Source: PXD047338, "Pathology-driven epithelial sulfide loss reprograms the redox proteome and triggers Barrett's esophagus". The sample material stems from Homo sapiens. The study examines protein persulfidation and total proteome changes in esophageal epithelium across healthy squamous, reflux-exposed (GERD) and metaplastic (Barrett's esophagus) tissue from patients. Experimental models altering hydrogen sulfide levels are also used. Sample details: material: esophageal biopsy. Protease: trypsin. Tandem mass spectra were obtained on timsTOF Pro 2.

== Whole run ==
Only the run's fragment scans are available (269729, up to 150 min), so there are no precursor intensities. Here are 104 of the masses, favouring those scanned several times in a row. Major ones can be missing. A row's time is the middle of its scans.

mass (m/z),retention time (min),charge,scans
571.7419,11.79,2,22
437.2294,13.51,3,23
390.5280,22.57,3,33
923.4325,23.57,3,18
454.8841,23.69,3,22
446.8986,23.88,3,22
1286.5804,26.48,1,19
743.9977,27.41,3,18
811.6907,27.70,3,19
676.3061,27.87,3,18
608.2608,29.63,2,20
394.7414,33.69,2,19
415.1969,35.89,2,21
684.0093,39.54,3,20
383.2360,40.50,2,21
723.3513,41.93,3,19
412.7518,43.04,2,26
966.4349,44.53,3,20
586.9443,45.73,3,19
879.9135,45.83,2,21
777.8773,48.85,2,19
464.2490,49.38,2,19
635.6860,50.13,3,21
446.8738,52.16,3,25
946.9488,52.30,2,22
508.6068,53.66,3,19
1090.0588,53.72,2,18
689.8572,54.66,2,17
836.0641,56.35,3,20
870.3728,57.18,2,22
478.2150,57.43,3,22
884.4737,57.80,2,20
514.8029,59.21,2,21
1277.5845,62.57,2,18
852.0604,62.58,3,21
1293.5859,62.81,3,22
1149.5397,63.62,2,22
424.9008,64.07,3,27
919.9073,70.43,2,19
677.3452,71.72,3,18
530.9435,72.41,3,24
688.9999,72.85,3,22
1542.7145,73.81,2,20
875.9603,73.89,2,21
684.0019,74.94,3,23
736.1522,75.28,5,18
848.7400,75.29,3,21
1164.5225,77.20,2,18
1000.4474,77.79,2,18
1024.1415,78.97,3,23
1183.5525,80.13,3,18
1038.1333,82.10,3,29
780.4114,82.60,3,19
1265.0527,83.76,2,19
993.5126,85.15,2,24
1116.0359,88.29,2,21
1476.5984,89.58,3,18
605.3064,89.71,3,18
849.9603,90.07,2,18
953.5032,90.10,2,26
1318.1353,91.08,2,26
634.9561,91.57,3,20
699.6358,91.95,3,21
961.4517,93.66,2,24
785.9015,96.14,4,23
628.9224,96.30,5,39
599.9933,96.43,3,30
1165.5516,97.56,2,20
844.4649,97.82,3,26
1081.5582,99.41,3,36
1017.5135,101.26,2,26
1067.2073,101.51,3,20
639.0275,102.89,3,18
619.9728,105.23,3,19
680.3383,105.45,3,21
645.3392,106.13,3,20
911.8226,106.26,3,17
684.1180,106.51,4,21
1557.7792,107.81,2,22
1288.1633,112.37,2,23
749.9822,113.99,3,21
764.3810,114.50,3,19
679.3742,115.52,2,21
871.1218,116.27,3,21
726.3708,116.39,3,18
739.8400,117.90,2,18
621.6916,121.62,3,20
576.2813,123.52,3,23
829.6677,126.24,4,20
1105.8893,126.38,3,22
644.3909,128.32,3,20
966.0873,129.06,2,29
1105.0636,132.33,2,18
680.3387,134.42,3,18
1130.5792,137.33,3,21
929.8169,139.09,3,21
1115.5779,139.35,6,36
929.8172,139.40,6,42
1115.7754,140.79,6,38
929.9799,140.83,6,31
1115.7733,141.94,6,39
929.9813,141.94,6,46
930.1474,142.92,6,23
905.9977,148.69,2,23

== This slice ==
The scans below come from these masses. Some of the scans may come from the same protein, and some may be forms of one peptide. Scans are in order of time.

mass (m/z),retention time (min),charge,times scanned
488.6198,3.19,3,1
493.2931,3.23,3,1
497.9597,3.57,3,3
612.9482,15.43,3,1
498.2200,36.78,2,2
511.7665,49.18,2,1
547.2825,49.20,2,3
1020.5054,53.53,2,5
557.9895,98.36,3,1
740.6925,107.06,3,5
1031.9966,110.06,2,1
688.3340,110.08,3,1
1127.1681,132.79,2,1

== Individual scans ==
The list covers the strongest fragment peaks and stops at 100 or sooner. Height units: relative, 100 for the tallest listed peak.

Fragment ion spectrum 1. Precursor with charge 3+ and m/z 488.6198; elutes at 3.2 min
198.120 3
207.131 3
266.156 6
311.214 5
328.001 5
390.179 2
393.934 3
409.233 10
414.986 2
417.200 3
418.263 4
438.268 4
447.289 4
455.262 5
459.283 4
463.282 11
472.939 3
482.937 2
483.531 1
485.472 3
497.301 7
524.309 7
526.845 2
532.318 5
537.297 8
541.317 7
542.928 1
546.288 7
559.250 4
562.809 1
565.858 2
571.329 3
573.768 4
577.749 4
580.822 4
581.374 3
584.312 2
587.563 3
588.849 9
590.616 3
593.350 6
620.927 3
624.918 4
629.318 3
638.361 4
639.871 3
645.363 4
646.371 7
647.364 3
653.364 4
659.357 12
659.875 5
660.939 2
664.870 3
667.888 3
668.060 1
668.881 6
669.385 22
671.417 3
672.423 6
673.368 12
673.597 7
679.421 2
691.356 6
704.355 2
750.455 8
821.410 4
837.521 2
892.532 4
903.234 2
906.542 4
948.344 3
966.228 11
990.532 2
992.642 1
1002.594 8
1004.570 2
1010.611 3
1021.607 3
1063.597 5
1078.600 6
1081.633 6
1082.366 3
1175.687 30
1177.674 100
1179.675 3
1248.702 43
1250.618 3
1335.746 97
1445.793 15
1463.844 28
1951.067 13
Explained peaks: 409.233 (y3 +PHR), 679.421 (y5 +K(me)K), 418.263 (y7^2+ +GV), 892.532 (y8 +G), 497.301 (y9^2+ +T), 1177.674 (y11 +PS), 1248.702 (y12 +A), 1335.746 (y13 +S), 629.318 (b7), 645.363 (b13^2+), 438.268 (y8-NH3^2+), 1063.597 (y10-NH3), 580.822 (y11-NH3^2+), 659.357 (y13-H2O^2+), 659.875 (y13-NH3^2+), 198.120 (b2-H2O), 455.262 (b10-H2O^2+), 482.937 (precursor-NH3^3+)
Best hit: KSAPSTGGVK(me)KPHR
Match confidence: weak, 45%
Lower-ranked matches: KSAPSTGGVKK(me)PHR, weak, 45%
From: Histone H3.3 (H3-3A, P84243)

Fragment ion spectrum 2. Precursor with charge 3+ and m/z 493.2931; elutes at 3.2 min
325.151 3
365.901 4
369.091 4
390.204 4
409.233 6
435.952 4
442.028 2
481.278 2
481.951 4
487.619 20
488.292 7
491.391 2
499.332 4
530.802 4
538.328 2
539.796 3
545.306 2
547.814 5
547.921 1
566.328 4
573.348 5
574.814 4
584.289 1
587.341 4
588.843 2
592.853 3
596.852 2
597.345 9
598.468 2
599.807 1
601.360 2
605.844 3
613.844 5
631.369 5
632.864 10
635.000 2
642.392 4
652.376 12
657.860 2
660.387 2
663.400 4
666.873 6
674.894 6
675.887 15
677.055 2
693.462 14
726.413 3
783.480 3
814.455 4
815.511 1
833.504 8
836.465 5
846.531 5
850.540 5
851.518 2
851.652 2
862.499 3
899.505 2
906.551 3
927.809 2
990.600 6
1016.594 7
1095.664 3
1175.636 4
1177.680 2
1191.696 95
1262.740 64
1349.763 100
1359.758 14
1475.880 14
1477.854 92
Explained peaks: 409.233 (y3 +PHR), 693.462 (y5 +K(me2)K), 906.551 (y8 +GGV), 1191.696 (y11 +PST), 1262.740 (y12 +A), 1349.763 (y13 +S), 652.376 (b13^2+), 990.600 (y9-NH3), 587.341 (y11-H2O^2+), 666.873 (y13-NH3^2+), 487.619 (precursor-NH3^3+), 1477.854 (precursor)
Best hit: KSAPSTGGVK(me2)KPHR
Match confidence: very weak, 35%
Lower-ranked matches: KSAPSTGGVKK(me2)PHR, very weak, 35%
From: Histone H3.3 (H3-3A, P84243), if the peptide is right

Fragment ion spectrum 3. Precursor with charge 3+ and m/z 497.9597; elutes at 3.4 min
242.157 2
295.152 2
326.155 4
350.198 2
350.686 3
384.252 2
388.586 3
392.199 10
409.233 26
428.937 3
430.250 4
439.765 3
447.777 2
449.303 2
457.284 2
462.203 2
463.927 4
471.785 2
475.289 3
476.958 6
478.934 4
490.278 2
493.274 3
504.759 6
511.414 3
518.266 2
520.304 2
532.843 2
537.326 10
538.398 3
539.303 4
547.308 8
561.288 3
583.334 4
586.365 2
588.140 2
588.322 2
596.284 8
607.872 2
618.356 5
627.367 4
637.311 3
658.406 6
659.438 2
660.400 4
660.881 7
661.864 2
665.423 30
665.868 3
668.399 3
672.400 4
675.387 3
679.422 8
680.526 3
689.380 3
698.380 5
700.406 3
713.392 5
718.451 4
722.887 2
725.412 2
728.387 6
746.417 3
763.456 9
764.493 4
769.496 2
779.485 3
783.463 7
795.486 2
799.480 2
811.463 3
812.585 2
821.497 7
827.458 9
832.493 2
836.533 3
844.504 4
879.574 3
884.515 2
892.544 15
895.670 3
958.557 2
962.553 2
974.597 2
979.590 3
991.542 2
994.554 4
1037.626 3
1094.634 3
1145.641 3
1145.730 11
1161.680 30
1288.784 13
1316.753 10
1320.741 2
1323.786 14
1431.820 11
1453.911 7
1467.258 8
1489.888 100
Explained peaks: 409.233 (y3 +PHR), 537.326 (y4 +K), 665.423 (y5 +K), 764.493 (y6 +V), 821.497 (y7 +G), 439.765 (y8^2+ +G), 979.590 (y9 +T), 728.387 (b8), 827.458 (b9 +V), 295.152 (y2-NH3), 392.199 (y3-NH3), 520.304 (y4-NH3), 962.553 (y9-NH3), 1145.641 (y11-H2O)
Best hit: K(me3)SAPSTGGVKKPHR
Match confidence: moderate, 80%
From: Histone H3.3 (H3-3A, P84243), if the peptide is right

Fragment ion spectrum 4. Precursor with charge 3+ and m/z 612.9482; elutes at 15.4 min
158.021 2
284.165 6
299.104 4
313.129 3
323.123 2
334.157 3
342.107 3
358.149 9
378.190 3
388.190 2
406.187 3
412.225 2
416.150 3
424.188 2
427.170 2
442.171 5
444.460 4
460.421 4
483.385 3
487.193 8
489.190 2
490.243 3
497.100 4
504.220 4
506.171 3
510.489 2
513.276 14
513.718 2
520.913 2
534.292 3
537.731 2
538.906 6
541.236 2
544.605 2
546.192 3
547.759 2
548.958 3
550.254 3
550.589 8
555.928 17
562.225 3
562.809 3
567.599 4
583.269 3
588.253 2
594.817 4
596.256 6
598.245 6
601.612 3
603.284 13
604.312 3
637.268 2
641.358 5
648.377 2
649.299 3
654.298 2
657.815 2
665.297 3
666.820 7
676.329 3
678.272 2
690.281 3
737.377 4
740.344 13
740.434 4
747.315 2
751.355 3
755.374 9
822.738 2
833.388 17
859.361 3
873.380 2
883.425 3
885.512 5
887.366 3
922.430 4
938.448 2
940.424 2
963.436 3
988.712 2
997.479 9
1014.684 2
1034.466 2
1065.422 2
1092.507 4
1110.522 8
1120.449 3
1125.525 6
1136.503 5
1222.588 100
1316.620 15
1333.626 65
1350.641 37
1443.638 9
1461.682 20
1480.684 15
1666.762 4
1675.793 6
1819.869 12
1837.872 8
Explained peaks: 284.165 (y2 +HK), 412.225 (y3 +Q), 513.276 (y4 +T), 755.374 (y6 +NQ), 378.190 (y6^2+), 883.425 (y7 +Q), 997.479 (y8 +N), 1125.525 (y9 +Q), 1222.588 (y10 +P), 1350.641 (y11 +Q), 740.344 (y12^2+ +E), 833.388 (y13^2+ +W), 555.928 (y13^3+), 358.149 (b3 +GNW), 487.193 (b4 +E), 737.377 (y6-H2O), 490.243 (y8-H2O^2+), 603.284 (y10-NH3^2+), 1333.626 (y11-NH3), 666.820 (y11-H2O^2+), 1461.682 (y12-H2O), 1065.422 (b9-NH3), 541.236 (int(WEQP))
Best hit: GNWEQPQNQNQTQHK
Match confidence: very strong, 99%
From: Ubiquitin-associated protein 2-like (UBAP2L, Q14157)

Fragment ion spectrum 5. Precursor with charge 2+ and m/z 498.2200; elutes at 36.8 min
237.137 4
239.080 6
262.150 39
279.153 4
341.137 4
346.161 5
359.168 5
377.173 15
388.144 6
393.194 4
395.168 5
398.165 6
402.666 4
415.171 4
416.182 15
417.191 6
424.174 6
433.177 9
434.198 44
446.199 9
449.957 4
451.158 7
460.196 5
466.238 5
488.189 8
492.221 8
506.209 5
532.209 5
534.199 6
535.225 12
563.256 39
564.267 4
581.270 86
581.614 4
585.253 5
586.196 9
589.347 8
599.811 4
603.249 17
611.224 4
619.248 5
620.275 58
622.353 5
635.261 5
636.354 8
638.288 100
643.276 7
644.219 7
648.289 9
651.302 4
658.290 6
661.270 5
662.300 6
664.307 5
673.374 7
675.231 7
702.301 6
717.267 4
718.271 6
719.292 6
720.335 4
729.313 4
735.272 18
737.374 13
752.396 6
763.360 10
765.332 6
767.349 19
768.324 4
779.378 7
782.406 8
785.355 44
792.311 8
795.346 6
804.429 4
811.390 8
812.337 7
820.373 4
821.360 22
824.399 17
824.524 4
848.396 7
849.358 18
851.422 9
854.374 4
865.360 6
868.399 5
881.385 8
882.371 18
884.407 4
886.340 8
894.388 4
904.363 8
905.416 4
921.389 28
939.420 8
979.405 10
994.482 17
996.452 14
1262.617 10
Explained peaks: -
Best hit: unknown

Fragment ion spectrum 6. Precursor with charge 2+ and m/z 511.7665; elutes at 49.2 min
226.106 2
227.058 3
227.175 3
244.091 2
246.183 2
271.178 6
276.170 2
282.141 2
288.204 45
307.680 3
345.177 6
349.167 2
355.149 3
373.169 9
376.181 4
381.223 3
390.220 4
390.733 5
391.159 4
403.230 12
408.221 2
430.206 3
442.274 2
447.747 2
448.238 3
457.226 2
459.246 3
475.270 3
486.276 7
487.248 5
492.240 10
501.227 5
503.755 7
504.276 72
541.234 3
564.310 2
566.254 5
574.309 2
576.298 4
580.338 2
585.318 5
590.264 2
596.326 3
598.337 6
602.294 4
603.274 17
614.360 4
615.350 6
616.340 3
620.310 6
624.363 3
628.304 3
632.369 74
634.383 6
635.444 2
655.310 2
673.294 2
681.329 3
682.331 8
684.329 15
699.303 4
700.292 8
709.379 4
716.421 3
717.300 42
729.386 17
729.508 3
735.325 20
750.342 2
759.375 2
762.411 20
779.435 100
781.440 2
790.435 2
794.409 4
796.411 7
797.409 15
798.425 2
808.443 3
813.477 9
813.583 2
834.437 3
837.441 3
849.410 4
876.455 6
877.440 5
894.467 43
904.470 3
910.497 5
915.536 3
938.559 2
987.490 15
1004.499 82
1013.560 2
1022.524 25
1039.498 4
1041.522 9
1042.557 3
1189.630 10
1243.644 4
Explained peaks: 288.204 (y2 +LR), 403.230 (y3 +D), 504.276 (y4 +T), 632.369 (y5 +K), 779.435 (y6 +F), 390.220 (y6^2+), 894.467 (y7 +D), 244.091 (b2 +QD), 391.159 (b3 +F), 620.310 (b5 +KT), 735.325 (b6 +D), 271.178 (y2-NH3), 487.248 (y4-NH3), 614.360 (y5-H2O), 615.350 (y5-NH3), 307.680 (y5-H2O^2+), 762.411 (y6-NH3), 381.223 (y6-H2O^2+), 876.455 (y7-H2O), 877.440 (y7-NH3), 602.294 (b5-H2O), 603.274 (b5-NH3), 1022.524 (precursor), 276.170 (int(FK)), 345.177 (int(KTD)), 492.240 (int(DFKT))
Best hit: QDFKTDLR
Match confidence: very strong, 99%
From: Histone H3.3 (H3-3A, P84243) (or a close relative)

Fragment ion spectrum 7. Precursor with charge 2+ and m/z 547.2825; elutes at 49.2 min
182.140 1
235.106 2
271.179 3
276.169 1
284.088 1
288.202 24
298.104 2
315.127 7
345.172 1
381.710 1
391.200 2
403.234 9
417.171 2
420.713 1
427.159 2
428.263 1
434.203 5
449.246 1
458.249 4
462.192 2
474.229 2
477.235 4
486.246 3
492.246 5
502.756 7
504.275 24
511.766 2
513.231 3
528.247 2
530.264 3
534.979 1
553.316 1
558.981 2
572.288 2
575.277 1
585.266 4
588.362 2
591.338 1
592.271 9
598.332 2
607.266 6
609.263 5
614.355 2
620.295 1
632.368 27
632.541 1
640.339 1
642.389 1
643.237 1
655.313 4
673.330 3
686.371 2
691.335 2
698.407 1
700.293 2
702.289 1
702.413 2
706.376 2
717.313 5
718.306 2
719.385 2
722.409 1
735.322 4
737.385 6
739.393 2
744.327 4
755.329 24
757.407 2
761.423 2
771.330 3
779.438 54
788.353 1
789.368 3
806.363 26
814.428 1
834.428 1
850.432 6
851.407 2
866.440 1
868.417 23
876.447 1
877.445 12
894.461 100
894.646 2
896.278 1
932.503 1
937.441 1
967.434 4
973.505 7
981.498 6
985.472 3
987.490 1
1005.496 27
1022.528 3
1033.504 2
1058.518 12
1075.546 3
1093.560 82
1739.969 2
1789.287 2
Relative to scan 6, the neutral mass is about 71.03 Da heavier. The peaks in common include scan 6's y2, y3, y4, y5, y6 and y7. Moved by the same mass: that scan's b2 to 315.127 (b3 here), b3 to 462.192 (b4 here), b5 to 691.335 (b6 here), b6 to 806.363 (b7 here).
Explained peaks: 288.202 (y2 +LR), 403.234 (y3 +D), 504.275 (y4 +T), 632.368 (y5 +K), 779.438 (y6 +F), 894.461 (y7 +D), 1022.528 (y8 +Q), 511.766 (y8^2+), 315.127 (b3 +AQD), 462.192 (b4 +F), 691.335 (b6 +KT), 806.363 (b7 +D), 271.179 (y2-NH3), 614.355 (y5-H2O), 761.423 (y6-H2O), 381.710 (y6-NH3^2+), 876.447 (y7-H2O), 877.445 (y7-NH3), 1005.496 (y8-NH3), 502.756 (y8-H2O^2+), 298.104 (b3-NH3), 572.288 (b5-H2O), 673.330 (b6-H2O), 788.353 (b7-H2O), 434.203 (a4), 1093.560 (precursor), 276.169 (int(FK)), 345.172 (int(KTD)), 492.246 (int(DFKT))
Best hit: AQDFKTDLR
Match confidence: very strong, 99%
From: Histone H3.3 (H3-3A, P84243) (or a close relative)

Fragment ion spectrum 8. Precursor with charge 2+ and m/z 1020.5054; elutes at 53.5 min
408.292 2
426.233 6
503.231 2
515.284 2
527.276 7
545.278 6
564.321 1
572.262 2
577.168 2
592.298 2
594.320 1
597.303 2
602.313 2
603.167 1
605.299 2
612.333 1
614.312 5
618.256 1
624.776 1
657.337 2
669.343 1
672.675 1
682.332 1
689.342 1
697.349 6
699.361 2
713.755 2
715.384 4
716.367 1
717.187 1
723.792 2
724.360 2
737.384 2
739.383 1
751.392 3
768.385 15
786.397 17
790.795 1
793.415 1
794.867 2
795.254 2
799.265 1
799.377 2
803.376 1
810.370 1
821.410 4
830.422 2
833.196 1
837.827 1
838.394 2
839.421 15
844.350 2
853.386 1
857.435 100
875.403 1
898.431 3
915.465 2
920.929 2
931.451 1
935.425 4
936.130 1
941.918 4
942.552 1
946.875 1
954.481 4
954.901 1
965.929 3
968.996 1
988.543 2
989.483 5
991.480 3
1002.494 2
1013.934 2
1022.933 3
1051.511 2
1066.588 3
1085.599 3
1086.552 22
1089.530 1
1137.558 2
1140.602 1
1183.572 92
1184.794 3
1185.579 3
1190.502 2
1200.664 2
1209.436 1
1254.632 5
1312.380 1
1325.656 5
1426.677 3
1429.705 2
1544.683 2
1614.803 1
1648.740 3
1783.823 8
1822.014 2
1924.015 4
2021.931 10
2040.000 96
Explained peaks: 989.483 (y9), 1183.572 (y11 +PP), 592.298 (y11^2+), 1254.632 (y12 +A), 1325.656 (y13 +A), 1426.677 (y14 +T), 1614.803 (y16 +TS), 426.233 (b5), 527.276 (b6 +T), 614.312 (b7 +S), 786.397 (b9 +TA), 857.435 (b10 +A), 954.481 (b11 +P), 875.403 (y8-NH3), 988.543 (y10-H3PO4), 1085.599 (y11-H3PO4), 799.377 (y16-NH3^2+), 697.349 (b8-H2O), 768.385 (b9-H2O), 839.421 (b10-H2O), 2040.000 (precursor)
Best hit: SPAVATSTAAPPPPSS(ph)PLPSK
Match confidence: weak, 50%
Lower-ranked matches: SPAVATSTAAPPPPSSPLPS(ph)K, very weak, 25%; SPAVATSTAAPPPPS(ph)SPLPSK, very weak, 10%
From: Ubiquitin-associated protein 2-like (UBAP2L, Q14157)

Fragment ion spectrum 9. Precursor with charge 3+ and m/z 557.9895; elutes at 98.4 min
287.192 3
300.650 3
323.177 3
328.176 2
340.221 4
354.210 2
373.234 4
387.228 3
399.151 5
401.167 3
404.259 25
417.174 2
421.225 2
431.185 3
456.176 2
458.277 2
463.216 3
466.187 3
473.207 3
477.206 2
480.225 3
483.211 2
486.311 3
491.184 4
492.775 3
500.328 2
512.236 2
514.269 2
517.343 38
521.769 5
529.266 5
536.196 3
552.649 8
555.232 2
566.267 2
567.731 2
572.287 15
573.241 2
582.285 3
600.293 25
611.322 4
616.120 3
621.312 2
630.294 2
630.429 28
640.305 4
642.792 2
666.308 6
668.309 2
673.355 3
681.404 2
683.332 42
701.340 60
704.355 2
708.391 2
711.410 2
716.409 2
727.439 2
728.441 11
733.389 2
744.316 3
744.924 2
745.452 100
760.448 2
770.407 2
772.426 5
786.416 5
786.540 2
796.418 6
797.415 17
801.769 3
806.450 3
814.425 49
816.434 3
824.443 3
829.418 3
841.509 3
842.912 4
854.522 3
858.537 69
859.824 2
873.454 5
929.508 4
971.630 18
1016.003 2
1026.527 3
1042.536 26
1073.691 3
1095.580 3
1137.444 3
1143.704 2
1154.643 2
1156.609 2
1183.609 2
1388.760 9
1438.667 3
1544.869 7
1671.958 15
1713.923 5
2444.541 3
Explained peaks: 630.429 (y6), 745.452 (y7 +D), 858.537 (y8 +I), 971.630 (y9 +L), 486.311 (y9^2+), 727.439 (y13^2+), 701.340 (b6), 814.425 (b7 +L), 1042.536 (b9 +ID), 521.769 (b9^2+), 841.509 (y8-NH3), 683.332 (b6-H2O), 796.418 (b7-H2O), 1671.958 (precursor)
Best hit: M(ox)AQTPRLIDGIVLTK
Match confidence: weak, 50%
Lower-ranked matches: MAQTP(ox)RLIDGIVLTK, very weak, 5%
From: Signal recognition particle receptor subunit alpha (SRPRA, P08240), if the peptide is right

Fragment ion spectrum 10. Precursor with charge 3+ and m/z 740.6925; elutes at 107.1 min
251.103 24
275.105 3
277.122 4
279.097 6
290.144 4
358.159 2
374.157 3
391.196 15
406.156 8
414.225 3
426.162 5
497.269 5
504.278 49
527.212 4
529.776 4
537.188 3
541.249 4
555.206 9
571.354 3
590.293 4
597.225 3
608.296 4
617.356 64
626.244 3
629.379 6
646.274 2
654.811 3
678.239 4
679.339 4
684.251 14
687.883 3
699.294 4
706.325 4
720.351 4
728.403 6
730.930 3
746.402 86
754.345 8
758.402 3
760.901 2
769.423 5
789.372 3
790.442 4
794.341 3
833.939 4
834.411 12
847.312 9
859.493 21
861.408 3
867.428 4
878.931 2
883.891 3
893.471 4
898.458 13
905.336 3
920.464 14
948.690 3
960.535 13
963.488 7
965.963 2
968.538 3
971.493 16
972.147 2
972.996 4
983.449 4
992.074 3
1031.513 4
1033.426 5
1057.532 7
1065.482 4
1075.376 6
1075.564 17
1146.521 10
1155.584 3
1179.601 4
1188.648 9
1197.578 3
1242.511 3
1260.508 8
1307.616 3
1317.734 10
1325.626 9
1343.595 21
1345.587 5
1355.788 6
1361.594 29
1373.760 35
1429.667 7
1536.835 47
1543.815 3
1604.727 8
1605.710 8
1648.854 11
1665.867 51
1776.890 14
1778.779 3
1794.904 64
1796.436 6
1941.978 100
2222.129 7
Explained peaks: 290.144 (y2 +DR), 391.196 (y3 +T), 504.278 (y4 +I), 617.356 (y5 +I), 746.402 (y6 +E), 859.493 (y7 +I), 960.535 (y8 +T), 1075.564 (y9 +D), 1188.648 (y10 +I), 1373.760 (y12 +GK), 1536.835 (y13 +Y), 1665.867 (y14 +E), 1794.904 (y15 +E), 1941.978 (y16 +F), 971.493 (y16^2+), 279.097 (b2 +DY), 426.162 (b3 +F), 555.206 (b4 +E), 684.251 (b5 +E), 847.312 (b6 +Y), 1361.594 (b11), 965.963 (b16^2+), 728.403 (y6-H2O), 529.776 (y9-NH3^2+), 1648.854 (y14-NH3), 1776.890 (y15-H2O), 1343.595 (b11-H2O), 251.103 (a2), 527.212 (a4)
Best hit: DYFEEYGKIDTIEIITDR
Match confidence: very strong, 99%
From: Heterogeneous nuclear ribonucleoproteins A2/B1 (HNRNPA2B1, P22626)

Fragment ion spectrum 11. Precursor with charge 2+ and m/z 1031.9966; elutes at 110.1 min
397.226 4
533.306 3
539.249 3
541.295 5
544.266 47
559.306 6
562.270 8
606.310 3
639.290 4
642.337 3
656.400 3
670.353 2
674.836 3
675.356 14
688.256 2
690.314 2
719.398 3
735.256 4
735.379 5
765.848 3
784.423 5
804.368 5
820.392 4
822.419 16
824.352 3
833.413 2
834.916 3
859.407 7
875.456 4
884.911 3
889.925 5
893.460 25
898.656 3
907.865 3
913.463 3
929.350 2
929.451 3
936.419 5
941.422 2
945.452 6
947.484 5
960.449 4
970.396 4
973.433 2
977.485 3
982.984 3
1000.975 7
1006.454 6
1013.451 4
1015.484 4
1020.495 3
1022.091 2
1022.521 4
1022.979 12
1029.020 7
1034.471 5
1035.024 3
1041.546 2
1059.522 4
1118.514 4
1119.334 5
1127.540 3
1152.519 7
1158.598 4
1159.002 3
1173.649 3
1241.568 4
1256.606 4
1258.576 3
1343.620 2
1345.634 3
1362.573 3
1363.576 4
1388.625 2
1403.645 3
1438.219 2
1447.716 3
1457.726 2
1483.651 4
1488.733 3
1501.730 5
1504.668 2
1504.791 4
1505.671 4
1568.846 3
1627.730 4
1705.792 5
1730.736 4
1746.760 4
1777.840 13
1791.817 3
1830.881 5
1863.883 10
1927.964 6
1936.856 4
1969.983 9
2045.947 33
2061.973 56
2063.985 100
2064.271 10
Explained peaks: 562.270 (y5), 675.356 (y6 +L), 822.419 (y7 +F), 893.460 (y8 +A), 1256.606 (y11 +ESF), 1403.645 (y12 +M(ox)), 1504.668 (y13 +T), 1791.817 (y16 +SSL), 559.306 (b6), 936.419 (b9 +TM(ox)E), 1241.568 (b12 +SFA), 1388.625 (b13 +F), 1501.730 (b14 +L), 541.295 (b6-H2O), 642.337 (b7-H2O), 1152.519 (b11-H2O), 1022.979 (precursor-H2O^2+), 1505.671 (y13 13C)
Best hit: LSASSLTM(ox)ESFAFLW(ox)AGGR
Match confidence: moderate, 70%
From: Heterogeneous nuclear ribonucleoprotein U (HNRNPU, Q00839), if the peptide is right

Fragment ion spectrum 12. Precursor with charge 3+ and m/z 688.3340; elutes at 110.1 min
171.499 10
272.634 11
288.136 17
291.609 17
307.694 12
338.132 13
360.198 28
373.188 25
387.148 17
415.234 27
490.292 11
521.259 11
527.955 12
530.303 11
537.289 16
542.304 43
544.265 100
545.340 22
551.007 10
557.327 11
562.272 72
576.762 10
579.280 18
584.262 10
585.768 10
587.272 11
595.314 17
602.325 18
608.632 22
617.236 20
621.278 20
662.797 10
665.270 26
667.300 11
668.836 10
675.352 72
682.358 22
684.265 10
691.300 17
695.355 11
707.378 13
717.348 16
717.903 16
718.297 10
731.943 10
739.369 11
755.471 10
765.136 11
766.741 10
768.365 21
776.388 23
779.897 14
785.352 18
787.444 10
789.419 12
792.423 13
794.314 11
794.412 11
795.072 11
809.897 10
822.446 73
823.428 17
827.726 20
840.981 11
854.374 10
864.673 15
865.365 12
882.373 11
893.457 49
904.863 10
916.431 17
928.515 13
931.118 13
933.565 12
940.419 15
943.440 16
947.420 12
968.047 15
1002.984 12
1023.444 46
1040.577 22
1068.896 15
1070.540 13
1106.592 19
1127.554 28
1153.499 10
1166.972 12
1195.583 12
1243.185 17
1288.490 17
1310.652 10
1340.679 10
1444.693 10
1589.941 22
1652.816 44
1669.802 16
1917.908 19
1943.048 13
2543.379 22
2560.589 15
Explained peaks: 360.198 (y4), 562.272 (y5 +W(ox)), 675.352 (y6 +L), 893.457 (y8 +AF), 1127.554 (y10 +SF)
Best hit: LSASSLTM(ox)ESFAFLW(ox)AGGR
Match confidence: weak, 40%
From: Heterogeneous nuclear ribonucleoprotein U (HNRNPU, Q00839), if the peptide is right

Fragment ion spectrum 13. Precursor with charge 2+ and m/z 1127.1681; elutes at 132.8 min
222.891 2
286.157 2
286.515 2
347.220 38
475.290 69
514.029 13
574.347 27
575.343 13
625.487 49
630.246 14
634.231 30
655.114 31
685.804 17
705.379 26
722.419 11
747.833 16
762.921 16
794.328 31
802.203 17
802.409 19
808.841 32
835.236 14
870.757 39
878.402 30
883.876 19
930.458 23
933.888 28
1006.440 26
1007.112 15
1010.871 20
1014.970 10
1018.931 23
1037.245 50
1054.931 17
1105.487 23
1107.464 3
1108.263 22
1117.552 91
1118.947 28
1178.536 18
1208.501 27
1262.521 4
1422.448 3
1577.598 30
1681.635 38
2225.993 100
Explained peaks: 475.290 (y4), 575.343 (b4)
Best hit: FKLWLLNALEGVPALLQISK
Match confidence: weak, 60%
From: DNA-binding protein RFX8 (RFX8, Q6ZV50), if the peptide is right

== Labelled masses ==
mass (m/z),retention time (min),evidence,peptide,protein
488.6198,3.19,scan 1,KSAPSTGGVK(me)KPHR (site uncertain),H3-3A
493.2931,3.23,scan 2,KSAPSTGGVK(me2)KPHR (only a guess),"H3-3A, if the peptide is right"
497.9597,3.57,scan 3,K(me3)SAPSTGGVKKPHR (uncertain),"H3-3A, if the peptide is right"
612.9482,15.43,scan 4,GNWEQPQNQNQTQHK,UBAP2L
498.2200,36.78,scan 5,unknown,-
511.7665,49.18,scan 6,QDFKTDLR,H3-3A (or a close relative)
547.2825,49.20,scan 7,AQDFKTDLR,H3-3A (or a close relative)
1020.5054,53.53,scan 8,SPAVATSTAAPPPPSS(ph)PLPSK (site uncertain),UBAP2L
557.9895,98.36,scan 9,M(ox)AQTPRLIDGIVLTK (uncertain),"SRPRA, if the peptide is right"
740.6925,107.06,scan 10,DYFEEYGKIDTIEIITDR,HNRNPA2B1
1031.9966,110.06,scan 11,LSASSLTM(ox)ESFAFLW(ox)AGGR (uncertain),"HNRNPU, if the peptide is right"
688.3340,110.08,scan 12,LSASSLTM(ox)ESFAFLW(ox)AGGR (only a guess),"HNRNPU, if the peptide is right"
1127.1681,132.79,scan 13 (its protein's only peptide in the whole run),FKLWLLNALEGVPALLQISK (uncertain),"RFX8, if the peptide is right (rests on one peptide)"

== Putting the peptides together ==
- Scans 1, 6 and 7: 3 peptides of Histone H3.3 (H3-3A, P84243). These scans cover residues 28-41 and 76-84 of its 136 residues. 2 of the peptides could also come from a close relative. Scans 2 and 3 may belong here too.
- Scans 4 and 8: 2 peptides of Ubiquitin-associated protein 2-like (UBAP2L, Q14157). These scans cover residues 12-26 and 439-459 of its 1087 residues.